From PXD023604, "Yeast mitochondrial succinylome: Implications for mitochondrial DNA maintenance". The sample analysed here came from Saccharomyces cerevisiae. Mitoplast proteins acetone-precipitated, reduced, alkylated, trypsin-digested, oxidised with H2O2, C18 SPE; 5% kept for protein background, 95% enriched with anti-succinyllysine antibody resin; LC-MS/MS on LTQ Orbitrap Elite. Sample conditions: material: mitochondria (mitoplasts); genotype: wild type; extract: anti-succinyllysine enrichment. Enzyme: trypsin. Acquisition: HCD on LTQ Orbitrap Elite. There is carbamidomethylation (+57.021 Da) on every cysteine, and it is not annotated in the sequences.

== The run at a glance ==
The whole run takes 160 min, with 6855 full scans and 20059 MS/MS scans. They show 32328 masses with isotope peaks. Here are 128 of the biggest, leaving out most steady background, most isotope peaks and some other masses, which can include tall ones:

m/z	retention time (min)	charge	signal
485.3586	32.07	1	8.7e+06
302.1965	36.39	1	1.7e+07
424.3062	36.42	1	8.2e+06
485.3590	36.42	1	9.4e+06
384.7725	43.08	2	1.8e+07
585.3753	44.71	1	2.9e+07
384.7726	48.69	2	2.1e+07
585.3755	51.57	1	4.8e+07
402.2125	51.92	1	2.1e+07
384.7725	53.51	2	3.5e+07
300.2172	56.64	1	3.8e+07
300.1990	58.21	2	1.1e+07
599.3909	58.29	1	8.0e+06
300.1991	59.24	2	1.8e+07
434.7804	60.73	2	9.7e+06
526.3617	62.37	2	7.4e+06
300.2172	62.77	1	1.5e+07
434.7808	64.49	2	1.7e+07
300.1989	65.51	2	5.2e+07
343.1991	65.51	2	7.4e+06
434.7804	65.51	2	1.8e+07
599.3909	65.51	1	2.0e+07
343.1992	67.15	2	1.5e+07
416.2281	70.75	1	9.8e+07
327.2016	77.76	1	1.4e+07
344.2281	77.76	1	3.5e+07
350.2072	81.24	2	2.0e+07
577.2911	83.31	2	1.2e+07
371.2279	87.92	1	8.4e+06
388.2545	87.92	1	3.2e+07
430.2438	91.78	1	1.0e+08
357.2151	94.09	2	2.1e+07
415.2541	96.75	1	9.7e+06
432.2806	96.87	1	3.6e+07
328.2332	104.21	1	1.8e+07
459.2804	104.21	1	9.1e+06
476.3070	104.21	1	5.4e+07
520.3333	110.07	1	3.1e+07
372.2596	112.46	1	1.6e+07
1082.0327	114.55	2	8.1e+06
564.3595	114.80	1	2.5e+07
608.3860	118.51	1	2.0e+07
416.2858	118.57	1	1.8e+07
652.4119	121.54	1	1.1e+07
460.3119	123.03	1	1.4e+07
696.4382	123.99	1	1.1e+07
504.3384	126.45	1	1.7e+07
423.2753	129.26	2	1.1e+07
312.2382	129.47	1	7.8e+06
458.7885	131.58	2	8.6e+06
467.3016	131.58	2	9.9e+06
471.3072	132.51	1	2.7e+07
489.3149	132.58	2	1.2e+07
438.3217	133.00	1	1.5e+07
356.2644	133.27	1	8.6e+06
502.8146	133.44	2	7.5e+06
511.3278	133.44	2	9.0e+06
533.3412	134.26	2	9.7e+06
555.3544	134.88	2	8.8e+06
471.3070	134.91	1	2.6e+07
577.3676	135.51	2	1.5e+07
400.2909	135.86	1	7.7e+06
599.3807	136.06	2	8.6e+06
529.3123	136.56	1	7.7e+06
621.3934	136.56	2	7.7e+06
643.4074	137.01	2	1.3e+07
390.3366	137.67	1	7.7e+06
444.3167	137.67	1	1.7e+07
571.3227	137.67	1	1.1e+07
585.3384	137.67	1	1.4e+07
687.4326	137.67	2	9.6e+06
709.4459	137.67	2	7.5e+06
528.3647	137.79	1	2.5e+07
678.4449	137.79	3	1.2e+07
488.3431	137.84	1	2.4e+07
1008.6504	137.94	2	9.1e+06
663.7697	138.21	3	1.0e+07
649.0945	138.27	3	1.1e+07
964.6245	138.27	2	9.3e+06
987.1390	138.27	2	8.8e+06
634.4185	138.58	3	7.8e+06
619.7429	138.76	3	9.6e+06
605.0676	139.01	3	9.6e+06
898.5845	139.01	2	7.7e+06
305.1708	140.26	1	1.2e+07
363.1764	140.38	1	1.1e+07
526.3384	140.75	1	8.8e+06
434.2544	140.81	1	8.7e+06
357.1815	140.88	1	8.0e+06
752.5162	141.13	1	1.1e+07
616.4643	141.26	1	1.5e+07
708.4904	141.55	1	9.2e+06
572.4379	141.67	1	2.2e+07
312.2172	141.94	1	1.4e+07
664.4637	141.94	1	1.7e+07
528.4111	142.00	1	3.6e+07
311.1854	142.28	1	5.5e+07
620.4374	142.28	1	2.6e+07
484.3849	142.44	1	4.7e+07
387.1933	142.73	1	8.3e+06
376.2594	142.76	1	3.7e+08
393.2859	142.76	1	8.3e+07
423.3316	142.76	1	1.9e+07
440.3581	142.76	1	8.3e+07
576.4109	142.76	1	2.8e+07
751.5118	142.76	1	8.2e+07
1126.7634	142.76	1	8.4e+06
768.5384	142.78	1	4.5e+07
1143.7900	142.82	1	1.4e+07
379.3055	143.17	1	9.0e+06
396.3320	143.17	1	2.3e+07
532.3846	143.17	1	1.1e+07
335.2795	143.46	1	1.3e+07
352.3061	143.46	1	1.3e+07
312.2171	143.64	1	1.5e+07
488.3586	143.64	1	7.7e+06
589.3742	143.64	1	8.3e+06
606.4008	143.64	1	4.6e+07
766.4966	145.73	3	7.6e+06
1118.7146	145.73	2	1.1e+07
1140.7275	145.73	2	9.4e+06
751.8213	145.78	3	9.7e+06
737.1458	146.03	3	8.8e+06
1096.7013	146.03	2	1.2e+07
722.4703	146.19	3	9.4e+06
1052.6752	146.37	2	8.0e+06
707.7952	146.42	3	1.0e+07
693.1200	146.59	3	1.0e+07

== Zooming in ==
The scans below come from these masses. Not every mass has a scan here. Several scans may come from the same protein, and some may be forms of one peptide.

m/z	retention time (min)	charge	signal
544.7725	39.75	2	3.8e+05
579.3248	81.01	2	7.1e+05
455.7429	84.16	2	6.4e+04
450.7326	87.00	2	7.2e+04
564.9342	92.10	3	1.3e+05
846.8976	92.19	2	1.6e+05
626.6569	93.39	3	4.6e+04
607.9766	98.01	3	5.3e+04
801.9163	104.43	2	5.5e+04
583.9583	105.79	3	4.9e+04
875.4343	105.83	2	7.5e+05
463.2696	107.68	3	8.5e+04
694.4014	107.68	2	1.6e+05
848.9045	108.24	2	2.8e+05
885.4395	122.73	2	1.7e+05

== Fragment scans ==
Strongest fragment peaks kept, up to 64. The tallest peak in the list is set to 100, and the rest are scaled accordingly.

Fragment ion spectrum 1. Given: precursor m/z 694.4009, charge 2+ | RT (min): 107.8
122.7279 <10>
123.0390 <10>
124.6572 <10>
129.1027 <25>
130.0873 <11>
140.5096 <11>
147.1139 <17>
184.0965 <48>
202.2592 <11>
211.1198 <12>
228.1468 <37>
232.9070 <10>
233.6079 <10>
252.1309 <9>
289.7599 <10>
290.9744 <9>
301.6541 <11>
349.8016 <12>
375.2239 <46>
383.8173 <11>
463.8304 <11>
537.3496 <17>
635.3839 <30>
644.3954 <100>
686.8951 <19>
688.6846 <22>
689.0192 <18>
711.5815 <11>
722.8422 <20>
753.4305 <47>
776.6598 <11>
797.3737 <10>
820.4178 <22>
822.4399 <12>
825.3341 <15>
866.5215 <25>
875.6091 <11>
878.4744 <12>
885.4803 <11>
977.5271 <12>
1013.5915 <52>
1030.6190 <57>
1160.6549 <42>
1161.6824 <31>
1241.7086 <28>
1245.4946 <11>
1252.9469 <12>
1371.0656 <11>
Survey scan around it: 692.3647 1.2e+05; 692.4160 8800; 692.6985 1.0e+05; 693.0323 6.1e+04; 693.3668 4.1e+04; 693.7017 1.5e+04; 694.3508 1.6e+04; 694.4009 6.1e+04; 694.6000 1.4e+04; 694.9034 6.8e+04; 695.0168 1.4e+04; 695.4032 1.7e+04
Matched peaks: y1 +K at 147.11, y2 +K(+100.02) at 375.22, y4 +LF at 635.38, y9 at 1160.65, b2 +AR at 228.15, b5 +PVI at 537.35, b7 +TD at 753.43, b8 +L at 866.52, b9 +F at 1013.59, b10 +K(+100.02) at 1241.71, y1-H2O at 129.10, y1-NH3 at 130.09, b2-NH3 at 211.12
Peptide call: ARPVITDLFK(+100.02)K - high

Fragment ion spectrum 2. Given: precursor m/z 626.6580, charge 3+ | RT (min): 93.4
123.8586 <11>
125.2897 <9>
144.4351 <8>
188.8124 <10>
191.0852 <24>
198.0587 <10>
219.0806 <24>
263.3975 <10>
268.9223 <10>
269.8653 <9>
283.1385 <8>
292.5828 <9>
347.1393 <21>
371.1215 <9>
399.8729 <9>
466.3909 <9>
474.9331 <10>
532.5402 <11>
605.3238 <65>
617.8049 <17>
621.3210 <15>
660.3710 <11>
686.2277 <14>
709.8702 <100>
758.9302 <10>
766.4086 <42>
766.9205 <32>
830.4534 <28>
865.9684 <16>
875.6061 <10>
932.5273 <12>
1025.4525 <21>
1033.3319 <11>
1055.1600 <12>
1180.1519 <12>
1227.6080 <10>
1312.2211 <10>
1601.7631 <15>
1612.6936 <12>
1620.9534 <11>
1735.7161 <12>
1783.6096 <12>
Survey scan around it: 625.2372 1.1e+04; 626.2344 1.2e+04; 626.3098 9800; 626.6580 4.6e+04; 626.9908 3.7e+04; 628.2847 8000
Matched peaks: y7 at 932.53, y11²⁺ at 709.87, y12²⁺ +I at 766.41, y13²⁺ +Q at 830.45, y14²⁺ +A at 865.97, b2 +M(+15.99)A at 219.08, b3 +Q at 347.14, b3-CH4SO at 283.14, a2 at 191.09, parent-CH4SO³⁺ at 605.32
Peptide call: M(+15.99)AQIPNFQKNLSSRK(+100.02) - medium or M(+15.99)AQIPNFQK(+100.02)NLSSRK - very low

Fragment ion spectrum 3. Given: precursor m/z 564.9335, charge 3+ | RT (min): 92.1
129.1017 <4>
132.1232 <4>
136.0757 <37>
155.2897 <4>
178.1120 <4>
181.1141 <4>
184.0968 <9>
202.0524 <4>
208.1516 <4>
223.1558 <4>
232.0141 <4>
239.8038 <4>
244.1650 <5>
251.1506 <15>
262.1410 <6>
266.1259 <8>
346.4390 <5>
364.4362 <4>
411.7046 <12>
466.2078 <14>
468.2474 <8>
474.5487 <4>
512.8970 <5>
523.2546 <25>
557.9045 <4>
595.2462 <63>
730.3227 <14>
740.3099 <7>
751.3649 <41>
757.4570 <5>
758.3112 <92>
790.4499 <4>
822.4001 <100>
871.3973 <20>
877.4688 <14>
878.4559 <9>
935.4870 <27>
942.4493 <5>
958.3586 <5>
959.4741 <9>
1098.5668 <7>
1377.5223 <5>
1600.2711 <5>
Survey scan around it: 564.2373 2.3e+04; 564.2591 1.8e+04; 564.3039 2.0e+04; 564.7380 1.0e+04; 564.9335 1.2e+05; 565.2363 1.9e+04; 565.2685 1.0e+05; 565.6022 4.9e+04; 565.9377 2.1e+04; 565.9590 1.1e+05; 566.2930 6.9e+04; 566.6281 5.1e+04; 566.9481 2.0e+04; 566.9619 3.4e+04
Matched peaks: y2 +DK at 262.14, y4 +NF at 523.25, y5 +K(+100.02) at 751.36, y6 +A at 822.40, y6²⁺ at 411.70, y7 +L at 935.49, y7²⁺ at 468.25, b2 +HQ at 266.13, b4 +EA at 466.21, b5 +E at 595.25, b6 +Y at 758.31, b7 +L at 871.40, y1-H2O at 129.10, b6-H2O at 740.31, a6 at 730.32, Imm-Y at 136.08
Peptide call: HQEAEYLAK(+100.02)NFDK - fairly high

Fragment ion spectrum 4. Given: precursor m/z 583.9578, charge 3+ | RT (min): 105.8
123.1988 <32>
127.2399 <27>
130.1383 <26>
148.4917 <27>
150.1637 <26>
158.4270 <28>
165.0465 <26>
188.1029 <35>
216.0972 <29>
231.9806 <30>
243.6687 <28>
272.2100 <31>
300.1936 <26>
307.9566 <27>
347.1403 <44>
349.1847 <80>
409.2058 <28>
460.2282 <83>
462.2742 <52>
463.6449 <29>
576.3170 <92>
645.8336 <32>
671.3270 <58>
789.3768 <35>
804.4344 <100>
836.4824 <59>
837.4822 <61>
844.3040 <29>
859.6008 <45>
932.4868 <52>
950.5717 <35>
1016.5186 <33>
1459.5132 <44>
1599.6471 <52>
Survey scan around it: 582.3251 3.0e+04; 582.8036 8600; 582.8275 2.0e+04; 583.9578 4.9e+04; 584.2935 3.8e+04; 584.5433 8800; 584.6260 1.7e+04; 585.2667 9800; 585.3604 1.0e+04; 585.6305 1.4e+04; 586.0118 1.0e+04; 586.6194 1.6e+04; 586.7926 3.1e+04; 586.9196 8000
Matched peaks: y3 +SSR at 349.18, y4 +L at 462.27, y5 +N at 576.32, y6 +K(+100.02) at 804.43, y7 +Q at 932.49, y10²⁺ +PNF at 645.83, b3 +M(+15.99)AQ at 347.14, b4 +I at 460.23, b6 +PN at 671.33
Peptide call: M(+15.99)AQIPNFQK(+100.02)NLSSR - high

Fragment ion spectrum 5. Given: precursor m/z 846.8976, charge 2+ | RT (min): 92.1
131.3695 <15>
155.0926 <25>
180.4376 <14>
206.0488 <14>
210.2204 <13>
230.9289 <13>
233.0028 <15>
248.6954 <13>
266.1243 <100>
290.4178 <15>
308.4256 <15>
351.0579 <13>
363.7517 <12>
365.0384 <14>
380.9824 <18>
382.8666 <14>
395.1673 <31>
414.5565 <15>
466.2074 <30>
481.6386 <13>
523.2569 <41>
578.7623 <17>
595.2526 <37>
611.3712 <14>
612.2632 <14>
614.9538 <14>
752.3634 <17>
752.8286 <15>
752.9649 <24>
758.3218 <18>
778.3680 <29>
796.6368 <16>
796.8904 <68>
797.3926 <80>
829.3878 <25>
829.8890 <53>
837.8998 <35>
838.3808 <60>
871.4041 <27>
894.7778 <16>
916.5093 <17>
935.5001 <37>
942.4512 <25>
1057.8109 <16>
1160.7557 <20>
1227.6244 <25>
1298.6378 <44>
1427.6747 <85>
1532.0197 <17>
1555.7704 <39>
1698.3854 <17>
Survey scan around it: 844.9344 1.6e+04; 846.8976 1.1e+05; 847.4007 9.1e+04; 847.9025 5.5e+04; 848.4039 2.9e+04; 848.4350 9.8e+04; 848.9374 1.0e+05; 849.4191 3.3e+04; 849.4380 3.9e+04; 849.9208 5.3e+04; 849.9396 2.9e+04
The same neutral mass as scan 3, at another charge and at about the same time. Recurring here: that scan's b2, b4, b5, b6, b7, y4 and y7.
Matched peaks: y4 at 523.26, y7 +LAK(+100.02) at 935.50, y9 +EY at 1227.62, y10 +A at 1298.64, y11 +E at 1427.67, y12 +Q at 1555.77, y12²⁺ at 778.37, b2 +HQ at 266.12, b3 +E at 395.17, b4 +A at 466.21, b5 +E at 595.25, b6 +Y at 758.32, b7 +L at 871.40, b8 +A at 942.45, parent-H2O²⁺ at 837.90, parent-NH3²⁺ at 838.38
Peptide call: HQEAEYLAK(+100.02)NFDK - medium or HQEAEYLAKNFDK(+100.02) - very low

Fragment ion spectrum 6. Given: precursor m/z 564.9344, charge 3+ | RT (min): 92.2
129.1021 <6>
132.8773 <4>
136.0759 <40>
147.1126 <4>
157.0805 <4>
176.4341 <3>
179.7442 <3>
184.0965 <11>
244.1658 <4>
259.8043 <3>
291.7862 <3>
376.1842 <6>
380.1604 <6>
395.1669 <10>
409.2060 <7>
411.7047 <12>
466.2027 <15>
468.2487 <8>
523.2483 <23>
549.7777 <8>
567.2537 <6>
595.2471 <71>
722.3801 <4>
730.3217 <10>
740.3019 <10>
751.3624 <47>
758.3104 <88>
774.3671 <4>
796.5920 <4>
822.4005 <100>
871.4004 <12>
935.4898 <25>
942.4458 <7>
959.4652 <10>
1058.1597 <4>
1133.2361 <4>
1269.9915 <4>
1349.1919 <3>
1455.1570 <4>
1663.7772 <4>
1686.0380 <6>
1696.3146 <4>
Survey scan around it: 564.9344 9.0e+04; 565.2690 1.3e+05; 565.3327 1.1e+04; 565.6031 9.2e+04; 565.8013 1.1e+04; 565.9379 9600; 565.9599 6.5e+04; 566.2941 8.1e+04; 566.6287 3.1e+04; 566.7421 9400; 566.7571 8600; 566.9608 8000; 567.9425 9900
Same precursor as scan 3 and at about the same time. Shared peaks include that scan's b6, b7, y4, y5, y6, y6²⁺, y7 and y7²⁺.
Matched peaks: y1 +K at 147.11, y3 +FD at 409.21, y4 +N at 523.25, y5 +K(+100.02) at 751.36, y5²⁺ at 376.18, y6 +A at 822.40, y6²⁺ at 411.70, y7 +L at 935.49, y7²⁺ at 468.25, y8²⁺ +Y at 549.78, b3 +HQE at 395.17, b4 +A at 466.20, b5 +E at 595.25, b6 +Y at 758.31, b7 +L at 871.40, b8 +A at 942.45, y1-H2O at 129.10, b6-H2O at 740.30, a5 at 567.25, Imm-Y at 136.08
Peptide call: HQEAEYLAK(+100.02)NFDK - fairly high

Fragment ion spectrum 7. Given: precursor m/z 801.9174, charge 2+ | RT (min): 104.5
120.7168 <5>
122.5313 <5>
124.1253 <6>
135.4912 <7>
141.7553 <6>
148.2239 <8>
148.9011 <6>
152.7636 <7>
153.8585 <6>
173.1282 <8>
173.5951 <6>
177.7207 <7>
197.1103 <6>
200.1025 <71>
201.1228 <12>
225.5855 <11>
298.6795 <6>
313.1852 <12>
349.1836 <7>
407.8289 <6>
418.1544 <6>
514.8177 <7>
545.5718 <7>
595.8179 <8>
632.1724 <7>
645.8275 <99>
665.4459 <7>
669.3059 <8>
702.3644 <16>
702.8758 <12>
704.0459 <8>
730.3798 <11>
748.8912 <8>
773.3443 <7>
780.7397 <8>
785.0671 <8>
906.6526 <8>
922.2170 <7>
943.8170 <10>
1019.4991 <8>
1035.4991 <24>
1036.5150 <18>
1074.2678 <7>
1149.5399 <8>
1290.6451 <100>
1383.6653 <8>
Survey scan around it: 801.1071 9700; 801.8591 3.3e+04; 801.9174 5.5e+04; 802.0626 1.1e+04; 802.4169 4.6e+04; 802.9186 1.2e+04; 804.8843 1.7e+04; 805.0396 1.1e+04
Matched peaks: none
Peptide call: no reliable match

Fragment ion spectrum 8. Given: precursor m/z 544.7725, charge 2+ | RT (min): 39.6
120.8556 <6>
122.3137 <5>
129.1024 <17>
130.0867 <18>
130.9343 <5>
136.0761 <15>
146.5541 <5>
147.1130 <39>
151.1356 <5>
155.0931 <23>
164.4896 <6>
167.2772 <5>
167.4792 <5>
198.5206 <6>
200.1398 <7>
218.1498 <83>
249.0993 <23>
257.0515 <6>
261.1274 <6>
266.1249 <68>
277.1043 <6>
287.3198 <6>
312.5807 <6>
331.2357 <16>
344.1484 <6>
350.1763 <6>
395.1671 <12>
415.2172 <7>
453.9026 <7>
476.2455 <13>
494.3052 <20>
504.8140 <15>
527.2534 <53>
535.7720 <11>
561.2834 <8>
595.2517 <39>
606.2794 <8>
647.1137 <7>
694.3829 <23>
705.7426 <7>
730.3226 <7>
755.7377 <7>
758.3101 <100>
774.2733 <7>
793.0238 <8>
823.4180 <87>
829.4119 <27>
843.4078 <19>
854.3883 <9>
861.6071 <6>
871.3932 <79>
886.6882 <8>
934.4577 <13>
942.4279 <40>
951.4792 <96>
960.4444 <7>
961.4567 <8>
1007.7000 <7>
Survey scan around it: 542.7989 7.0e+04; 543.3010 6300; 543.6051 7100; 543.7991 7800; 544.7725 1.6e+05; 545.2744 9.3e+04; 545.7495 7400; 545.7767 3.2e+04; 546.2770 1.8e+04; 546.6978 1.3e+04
Compared with scan 3, the neutral mass is about 604.25 Da lighter. The peaks in common include scan 3's b2, b5, b6 and b7. Shifted by that mass: scan 3's y5 to 147.11 (y1 here), y6 to 218.15 (y2 here), y7 to 331.24 (y3 here).
Matched peaks: y1 +K at 147.11, y2 +A at 218.15, y3 +L at 331.24, y4 +Y at 494.31, y6 +AE at 694.38, y7 +E at 823.42, y8 +Q at 951.48, y8²⁺ at 476.25, b2 +HQ at 266.12, b3 +E at 395.17, b5 +AE at 595.25, b6 +Y at 758.31, b7 +L at 871.39, b8 +A at 942.43, y1-H2O at 129.10, y1-NH3 at 130.09, y2-H2O at 200.14, y8-NH3 at 934.46, b2-NH3 at 249.10, parent-H2O²⁺ at 535.77, Imm-Y at 136.08
Peptide call: HQEAEYLAK - high

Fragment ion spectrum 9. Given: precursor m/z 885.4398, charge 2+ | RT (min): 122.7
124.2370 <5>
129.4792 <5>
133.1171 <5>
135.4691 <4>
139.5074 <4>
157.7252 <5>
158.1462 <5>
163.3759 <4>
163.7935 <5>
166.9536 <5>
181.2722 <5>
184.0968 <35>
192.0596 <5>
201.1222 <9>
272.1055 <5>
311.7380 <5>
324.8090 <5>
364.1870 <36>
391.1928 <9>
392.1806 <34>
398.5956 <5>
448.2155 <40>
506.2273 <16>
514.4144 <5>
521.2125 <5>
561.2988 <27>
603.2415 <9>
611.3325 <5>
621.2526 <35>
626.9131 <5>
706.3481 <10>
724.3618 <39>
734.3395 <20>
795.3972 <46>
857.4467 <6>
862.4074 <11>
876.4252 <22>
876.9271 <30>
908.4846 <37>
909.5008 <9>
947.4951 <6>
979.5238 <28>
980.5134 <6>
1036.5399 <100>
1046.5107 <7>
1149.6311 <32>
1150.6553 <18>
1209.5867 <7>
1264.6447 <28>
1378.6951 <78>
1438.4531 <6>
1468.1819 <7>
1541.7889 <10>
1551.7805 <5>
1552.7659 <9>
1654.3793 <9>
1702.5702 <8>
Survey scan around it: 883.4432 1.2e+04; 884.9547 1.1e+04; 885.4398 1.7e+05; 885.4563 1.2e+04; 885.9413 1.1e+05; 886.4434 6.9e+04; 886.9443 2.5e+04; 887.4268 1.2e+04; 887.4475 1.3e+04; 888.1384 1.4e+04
Matched peaks: y3 +SER at 391.19, y4 +G at 448.22, y5 +L at 561.30, y6 +Y at 724.36, y7 +A at 795.40, y8 +L at 908.48, y9 +A at 979.52, y10 +G at 1036.54, y11 +L at 1149.63, y12 +D at 1264.64, y13 +N at 1378.70, y14 +Y at 1541.79, b2 +K(+100.02)Y at 392.18, b3 +N at 506.23, b4 +D at 621.25, b5 +L at 734.34, b7 +GA at 862.41, b9 +LA at 1046.51, b10 +Y at 1209.59, y6-H2O at 706.35, b4-H2O at 603.24, a1 at 201.12, a2 at 364.19, parent-H2O²⁺ at 876.43, parent-NH3²⁺ at 876.93
Peptide call: K(+100.02)YNDLGALAYLGSER - fairly high

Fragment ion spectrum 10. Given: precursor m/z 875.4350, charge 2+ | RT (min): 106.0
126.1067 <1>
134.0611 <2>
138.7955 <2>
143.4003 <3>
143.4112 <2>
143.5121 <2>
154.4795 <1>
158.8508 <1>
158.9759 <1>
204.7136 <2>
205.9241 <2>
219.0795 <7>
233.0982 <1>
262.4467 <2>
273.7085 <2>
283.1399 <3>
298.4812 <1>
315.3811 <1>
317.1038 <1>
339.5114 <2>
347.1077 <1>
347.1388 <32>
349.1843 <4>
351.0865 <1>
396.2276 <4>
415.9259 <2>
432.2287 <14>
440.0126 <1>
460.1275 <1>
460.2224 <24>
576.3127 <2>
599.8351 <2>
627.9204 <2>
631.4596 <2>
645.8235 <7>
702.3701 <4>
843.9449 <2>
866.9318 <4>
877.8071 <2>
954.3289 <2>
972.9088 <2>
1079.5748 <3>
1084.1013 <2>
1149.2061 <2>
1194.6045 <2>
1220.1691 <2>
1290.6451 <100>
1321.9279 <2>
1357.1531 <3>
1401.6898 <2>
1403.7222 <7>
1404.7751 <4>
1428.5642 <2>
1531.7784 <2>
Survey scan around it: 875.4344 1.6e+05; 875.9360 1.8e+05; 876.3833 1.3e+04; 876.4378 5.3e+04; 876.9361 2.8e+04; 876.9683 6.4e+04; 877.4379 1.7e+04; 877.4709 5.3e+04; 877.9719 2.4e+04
Same neutral mass as scan 4, at another charge and at about the same time. Recurring here: scan 4's b3, b4, y3, y5 and y10²⁺.
Matched peaks: y3 +SSR at 349.18, y5 +NL at 576.31, y10 at 1290.65, y10²⁺ at 645.82, y11 +I at 1403.72, y11²⁺ at 702.37, y12 +Q at 1531.78, b2 +M(+15.99)A at 219.08, b3 +Q at 347.14, b4 +I at 460.22, b11 at 1401.69, b3-CH4SO at 283.14, b4-CH4SO at 396.23, a4 at 432.23, parent-NH3²⁺ at 866.93
Peptide call: M(+15.99)AQIPNFQK(+100.02)NLSSR - fairly high

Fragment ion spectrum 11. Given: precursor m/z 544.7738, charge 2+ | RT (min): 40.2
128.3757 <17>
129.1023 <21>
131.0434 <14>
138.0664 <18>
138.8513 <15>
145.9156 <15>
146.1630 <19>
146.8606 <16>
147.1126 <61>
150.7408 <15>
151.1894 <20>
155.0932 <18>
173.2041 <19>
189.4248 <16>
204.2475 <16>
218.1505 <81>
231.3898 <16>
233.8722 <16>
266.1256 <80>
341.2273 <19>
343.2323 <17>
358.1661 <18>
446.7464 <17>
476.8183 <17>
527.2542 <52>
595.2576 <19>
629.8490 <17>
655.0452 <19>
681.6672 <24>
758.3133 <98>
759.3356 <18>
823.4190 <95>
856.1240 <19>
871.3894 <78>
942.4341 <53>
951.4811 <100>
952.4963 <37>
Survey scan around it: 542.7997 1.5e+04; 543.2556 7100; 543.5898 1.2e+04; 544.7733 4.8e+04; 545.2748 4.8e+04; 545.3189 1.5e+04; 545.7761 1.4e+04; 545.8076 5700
The same precursor as scan 8. Recurring here: scan 8's b2, b6, b7, b8, y1, y2, y7 and y8.
Matched peaks: y1 +K at 147.11, y2 +A at 218.15, y7 at 823.42, y8 +Q at 951.48, b2 +HQ at 266.13, b6 at 758.31, b7 +L at 871.39, b8 +A at 942.43, y1-H2O at 129.10
Peptide call: HQEAEYLAK - high

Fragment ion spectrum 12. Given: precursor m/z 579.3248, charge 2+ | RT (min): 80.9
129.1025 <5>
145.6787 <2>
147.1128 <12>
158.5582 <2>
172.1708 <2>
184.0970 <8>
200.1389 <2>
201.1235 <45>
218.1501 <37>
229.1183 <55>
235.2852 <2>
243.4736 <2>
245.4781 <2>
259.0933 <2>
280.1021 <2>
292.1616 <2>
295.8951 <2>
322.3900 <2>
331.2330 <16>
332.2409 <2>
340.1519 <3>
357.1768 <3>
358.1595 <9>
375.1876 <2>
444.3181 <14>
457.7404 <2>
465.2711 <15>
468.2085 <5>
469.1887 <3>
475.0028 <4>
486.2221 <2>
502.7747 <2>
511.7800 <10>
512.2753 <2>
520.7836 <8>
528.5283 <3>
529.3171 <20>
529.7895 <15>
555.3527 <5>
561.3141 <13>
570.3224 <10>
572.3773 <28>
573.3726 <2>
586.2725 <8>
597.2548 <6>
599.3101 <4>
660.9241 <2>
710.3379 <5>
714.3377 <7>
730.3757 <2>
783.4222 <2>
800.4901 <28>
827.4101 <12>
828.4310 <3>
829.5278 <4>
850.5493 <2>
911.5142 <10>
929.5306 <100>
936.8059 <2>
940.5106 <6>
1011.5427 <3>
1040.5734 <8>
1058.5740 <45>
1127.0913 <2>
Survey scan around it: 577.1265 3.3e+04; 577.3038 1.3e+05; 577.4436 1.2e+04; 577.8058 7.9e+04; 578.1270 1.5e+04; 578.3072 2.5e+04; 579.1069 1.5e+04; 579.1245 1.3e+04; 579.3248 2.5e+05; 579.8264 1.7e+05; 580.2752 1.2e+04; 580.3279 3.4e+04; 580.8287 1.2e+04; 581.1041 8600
Matched peaks: y1 +K at 147.11, y2 +A at 218.15, y3 +L at 331.23, y4 +L at 444.32, y5 +Q at 572.38, y6 +K(+100.02) at 800.49, y7 +E at 929.53, y7²⁺ at 465.27, y8 +E at 1058.57, y8²⁺ at 529.79, b2 +VE at 229.12, b3 +E at 358.16, b4 +K(+100.02) at 586.27, b5 +Q at 714.34, b6 +L at 827.41, b7 +L at 940.51, b8 +A at 1011.54, y1-H2O at 129.10, y2-H2O at 200.14, y5-NH3 at 555.35, y7-H2O at 911.51, y8-H2O at 1040.57, y8-H2O²⁺ at 520.78, b3-H2O at 340.15, a2 at 201.12, parent-H2O²⁺ at 570.32, internal EE at 259.09, internal K(+100.02)Q at 357.18, internal EK(+100.02)Q-H2O at 468.21, internal EK(+100.02)Q at 486.22
Peptide call: VEEK(+100.02)QLLAK - high

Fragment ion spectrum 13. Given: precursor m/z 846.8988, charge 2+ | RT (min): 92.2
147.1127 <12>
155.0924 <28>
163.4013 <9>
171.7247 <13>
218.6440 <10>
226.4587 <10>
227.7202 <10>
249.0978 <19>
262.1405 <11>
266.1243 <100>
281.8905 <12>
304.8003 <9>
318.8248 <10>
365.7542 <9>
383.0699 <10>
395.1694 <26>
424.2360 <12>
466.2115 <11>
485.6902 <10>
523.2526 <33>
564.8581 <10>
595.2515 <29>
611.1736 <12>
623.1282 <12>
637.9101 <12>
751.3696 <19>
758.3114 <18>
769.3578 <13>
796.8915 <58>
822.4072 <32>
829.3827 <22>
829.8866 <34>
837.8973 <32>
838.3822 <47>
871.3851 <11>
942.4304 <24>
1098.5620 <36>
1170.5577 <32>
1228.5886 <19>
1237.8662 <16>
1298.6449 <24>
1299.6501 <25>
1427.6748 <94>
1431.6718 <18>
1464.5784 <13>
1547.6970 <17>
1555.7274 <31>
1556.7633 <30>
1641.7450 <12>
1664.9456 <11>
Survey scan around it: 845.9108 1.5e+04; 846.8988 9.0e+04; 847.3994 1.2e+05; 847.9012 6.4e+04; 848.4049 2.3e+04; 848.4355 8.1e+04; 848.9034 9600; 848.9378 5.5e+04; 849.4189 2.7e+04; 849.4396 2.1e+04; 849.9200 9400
The same neutral mass as scan 6, in a different charge state and at about the same time. Recurring here: scan 6's b5, b6, b7, b8, y1, y4, y5 and y6.
Matched peaks: y1 +K at 147.11, y2 +D at 262.14, y4 +NF at 523.25, y5 +K(+100.02) at 751.37, y6 +A at 822.41, y8 +YL at 1098.56, y10 +AE at 1298.64, y11 +E at 1427.67, y12 +Q at 1555.73, b2 +HQ at 266.12, b3 +E at 395.17, b4 +A at 466.21, b5 +E at 595.25, b6 +Y at 758.31, b7 +L at 871.39, b8 +A at 942.43, b9 +K(+100.02) at 1170.56, b11 +NF at 1431.67, y12-H2O²⁺ at 769.36, b2-NH3 at 249.10, parent-H2O²⁺ at 837.90, parent-NH3²⁺ at 838.38, y10 iso1 at 1299.65
Peptide call: HQEAEYLAK(+100.02)NFDK - fairly high

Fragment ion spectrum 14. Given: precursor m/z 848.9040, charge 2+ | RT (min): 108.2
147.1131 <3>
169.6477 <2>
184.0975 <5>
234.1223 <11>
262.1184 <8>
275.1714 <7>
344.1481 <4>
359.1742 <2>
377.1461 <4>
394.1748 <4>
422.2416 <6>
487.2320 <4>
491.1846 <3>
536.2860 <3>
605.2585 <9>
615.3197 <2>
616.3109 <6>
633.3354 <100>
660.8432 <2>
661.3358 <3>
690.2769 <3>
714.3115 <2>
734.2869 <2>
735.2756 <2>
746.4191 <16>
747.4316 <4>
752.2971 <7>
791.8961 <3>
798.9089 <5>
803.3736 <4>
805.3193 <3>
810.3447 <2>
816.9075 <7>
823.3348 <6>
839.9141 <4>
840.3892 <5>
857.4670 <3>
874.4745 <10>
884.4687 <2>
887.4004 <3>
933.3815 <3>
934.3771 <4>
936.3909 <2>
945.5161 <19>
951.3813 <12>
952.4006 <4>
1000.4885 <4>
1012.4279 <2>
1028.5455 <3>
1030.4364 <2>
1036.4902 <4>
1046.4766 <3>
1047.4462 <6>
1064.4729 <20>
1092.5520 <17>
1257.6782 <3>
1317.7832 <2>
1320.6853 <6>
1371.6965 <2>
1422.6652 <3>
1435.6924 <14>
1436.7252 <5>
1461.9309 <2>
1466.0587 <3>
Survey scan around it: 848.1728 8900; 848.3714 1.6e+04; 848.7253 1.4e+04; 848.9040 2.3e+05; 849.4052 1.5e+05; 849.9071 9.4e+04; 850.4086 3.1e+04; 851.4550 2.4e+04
Matched peaks: y1 +K at 147.11, y2 +Q at 275.17, y3 +F at 422.24, y4 +N at 536.29, y5 +P at 633.34, y6 +I at 746.42, y7 +Q at 874.47, y8 +A at 945.52, y9 +M(+15.99) at 1092.55, y10 +K(+100.02) at 1320.69, y10²⁺ at 660.84, y11 +D at 1435.69, y12²⁺ +F at 791.90, b2 +NF at 262.12, b3 +D at 377.15, b4 +K(+100.02) at 605.26, b5 +M(+15.99) at 752.30, b6 +A at 823.33, b7 +Q at 951.38, b8 +I at 1064.47, y5-NH3 at 616.31, y7-NH3 at 857.47, y11-CH4SO at 1371.70, b5-H2O at 734.29, b5-NH3 at 735.28, b6-H2O at 805.32, b7-H2O at 933.38, b7-NH3 at 934.38, b8-H2O at 1046.48, b8-NH3 at 1047.45, a2 at 234.12, parent-CH4SO²⁺ at 816.91, parent-NH3²⁺ at 840.39, internal DK(+100.02) at 344.15, internal PNF at 359.17, internal PNFQ at 487.23, internal DK(+100.02)M(+15.99) at 491.18
Peptide call: NFDK(+100.02)M(+15.99)AQIPNFQK - high

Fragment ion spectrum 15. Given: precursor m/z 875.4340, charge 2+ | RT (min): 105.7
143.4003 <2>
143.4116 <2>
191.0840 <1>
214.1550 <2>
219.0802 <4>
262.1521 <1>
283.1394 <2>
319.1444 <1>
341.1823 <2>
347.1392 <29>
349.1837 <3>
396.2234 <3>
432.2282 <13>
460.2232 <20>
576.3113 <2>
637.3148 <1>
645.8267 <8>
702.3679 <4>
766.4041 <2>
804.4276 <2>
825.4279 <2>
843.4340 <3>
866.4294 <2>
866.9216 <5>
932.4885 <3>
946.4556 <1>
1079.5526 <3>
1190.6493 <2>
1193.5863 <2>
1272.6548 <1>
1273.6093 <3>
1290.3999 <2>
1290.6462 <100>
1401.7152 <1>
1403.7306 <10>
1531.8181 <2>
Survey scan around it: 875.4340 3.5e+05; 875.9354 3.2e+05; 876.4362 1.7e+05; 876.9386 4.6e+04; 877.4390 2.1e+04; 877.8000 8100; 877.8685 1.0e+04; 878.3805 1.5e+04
Same neutral mass as scan 4, at another charge and at about the same time. The peaks in common include that scan's b3, b4, y3, y5, y6, y7 and y10²⁺.
Matched peaks: y2 +SR at 262.15, y3 +S at 349.18, y5 +NL at 576.31, y6 +K(+100.02) at 804.43, y7 +Q at 932.49, y8 +F at 1079.55, y9 +N at 1193.59, y10 +P at 1290.65, y10²⁺ at 645.83, y11 +I at 1403.73, y11²⁺ at 702.37, y12²⁺ +Q at 766.40, b2 +M(+15.99)A at 219.08, b3 +Q at 347.14, b4 +I at 460.22, b8 at 946.46, y10-NH3 at 1273.61, y10-NH3²⁺ at 637.31, b3-CH4SO at 283.14, b4-CH4SO at 396.22, a2 at 191.08, a3 at 319.14, a4 at 432.23, parent-CH4SO²⁺ at 843.43, parent-H2O²⁺ at 866.43, parent-NH3²⁺ at 866.92
Peptide call: M(+15.99)AQIPNFQK(+100.02)NLSSR - high

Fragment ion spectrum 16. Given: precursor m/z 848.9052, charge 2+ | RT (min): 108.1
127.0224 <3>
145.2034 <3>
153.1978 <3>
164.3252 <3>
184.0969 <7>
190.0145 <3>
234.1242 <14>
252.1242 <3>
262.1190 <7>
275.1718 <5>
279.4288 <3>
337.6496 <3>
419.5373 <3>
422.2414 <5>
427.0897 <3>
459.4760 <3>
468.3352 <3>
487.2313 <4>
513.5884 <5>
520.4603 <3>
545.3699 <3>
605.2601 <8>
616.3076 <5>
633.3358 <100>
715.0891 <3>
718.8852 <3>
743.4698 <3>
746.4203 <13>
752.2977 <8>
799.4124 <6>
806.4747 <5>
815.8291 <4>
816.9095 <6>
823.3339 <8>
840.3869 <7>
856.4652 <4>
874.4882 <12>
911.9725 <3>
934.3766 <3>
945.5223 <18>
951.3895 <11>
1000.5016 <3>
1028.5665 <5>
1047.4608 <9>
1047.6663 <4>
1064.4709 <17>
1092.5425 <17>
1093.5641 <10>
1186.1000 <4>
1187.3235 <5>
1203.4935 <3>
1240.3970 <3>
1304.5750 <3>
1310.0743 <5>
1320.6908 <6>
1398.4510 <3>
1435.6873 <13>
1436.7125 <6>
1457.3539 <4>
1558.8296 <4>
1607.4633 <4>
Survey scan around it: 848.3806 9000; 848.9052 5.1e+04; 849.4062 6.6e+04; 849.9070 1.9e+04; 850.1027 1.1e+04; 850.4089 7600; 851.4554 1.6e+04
The same precursor as scan 14 and at about the same time. Recurring here: that scan's y2, y3, y5, y6, y7, y8, y9 and y11.
Matched peaks: y2 +QK at 275.17, y3 +F at 422.24, y5 +PN at 633.34, y6 +I at 746.42, y7 +Q at 874.49, y8 +A at 945.52, y9 +M(+15.99) at 1092.54, y11 +DK(+100.02) at 1435.69, b2 +NF at 262.12, b4 +DK(+100.02) at 605.26, b5 +M(+15.99) at 752.30, b6 +A at 823.33, b7 +Q at 951.39, b8 +I at 1064.47, y5-NH3 at 616.31, b7-NH3 at 934.38, b8-NH3 at 1047.46, a2 at 234.12, parent-CH4SO²⁺ at 816.91, parent-NH3²⁺ at 840.39, internal PNFQ at 487.23
Peptide call: NFDK(+100.02)M(+15.99)AQIPNFQK - high

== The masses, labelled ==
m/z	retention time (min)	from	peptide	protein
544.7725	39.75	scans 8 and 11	HQEAEYLAK	NDI1
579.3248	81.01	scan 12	VEEK(+100.02)QLLAK	NDI1
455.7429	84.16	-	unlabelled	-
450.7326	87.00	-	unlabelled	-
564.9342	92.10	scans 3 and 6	HQEAEYLAK(+100.02)NFDK	NDI1
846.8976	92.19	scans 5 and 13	HQEAEYLAK(+100.02)NFDK	NDI1
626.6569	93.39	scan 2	M(+15.99)AQIPNFQKNLSSRK(+100.02) (site uncertain)	NDI1
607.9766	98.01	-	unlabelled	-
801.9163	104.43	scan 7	unlabelled	-
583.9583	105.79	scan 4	M(+15.99)AQIPNFQK(+100.02)NLSSR	NDI1
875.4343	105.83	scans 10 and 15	M(+15.99)AQIPNFQK(+100.02)NLSSR	NDI1
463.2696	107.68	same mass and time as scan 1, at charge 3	ARPVITDLFK(+100.02)K	NDI1
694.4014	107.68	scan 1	ARPVITDLFK(+100.02)K	NDI1
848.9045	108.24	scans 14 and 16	NFDK(+100.02)M(+15.99)AQIPNFQK	NDI1
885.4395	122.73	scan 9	K(+100.02)YNDLGALAYLGSER	NDI1

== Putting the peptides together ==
- Scans 1, 2, 3, 4, 5, 6, 8, 9, 10, 11, 12, 13, 14, 15 and 16: 8 peptides of Rotenone-insensitive NADH-ubiquinone oxidoreductase, mitochondrial (NDI1, P32340). These scans cover residues 309-317, 343-353, 397-424 and 440-454 of its 513 residues.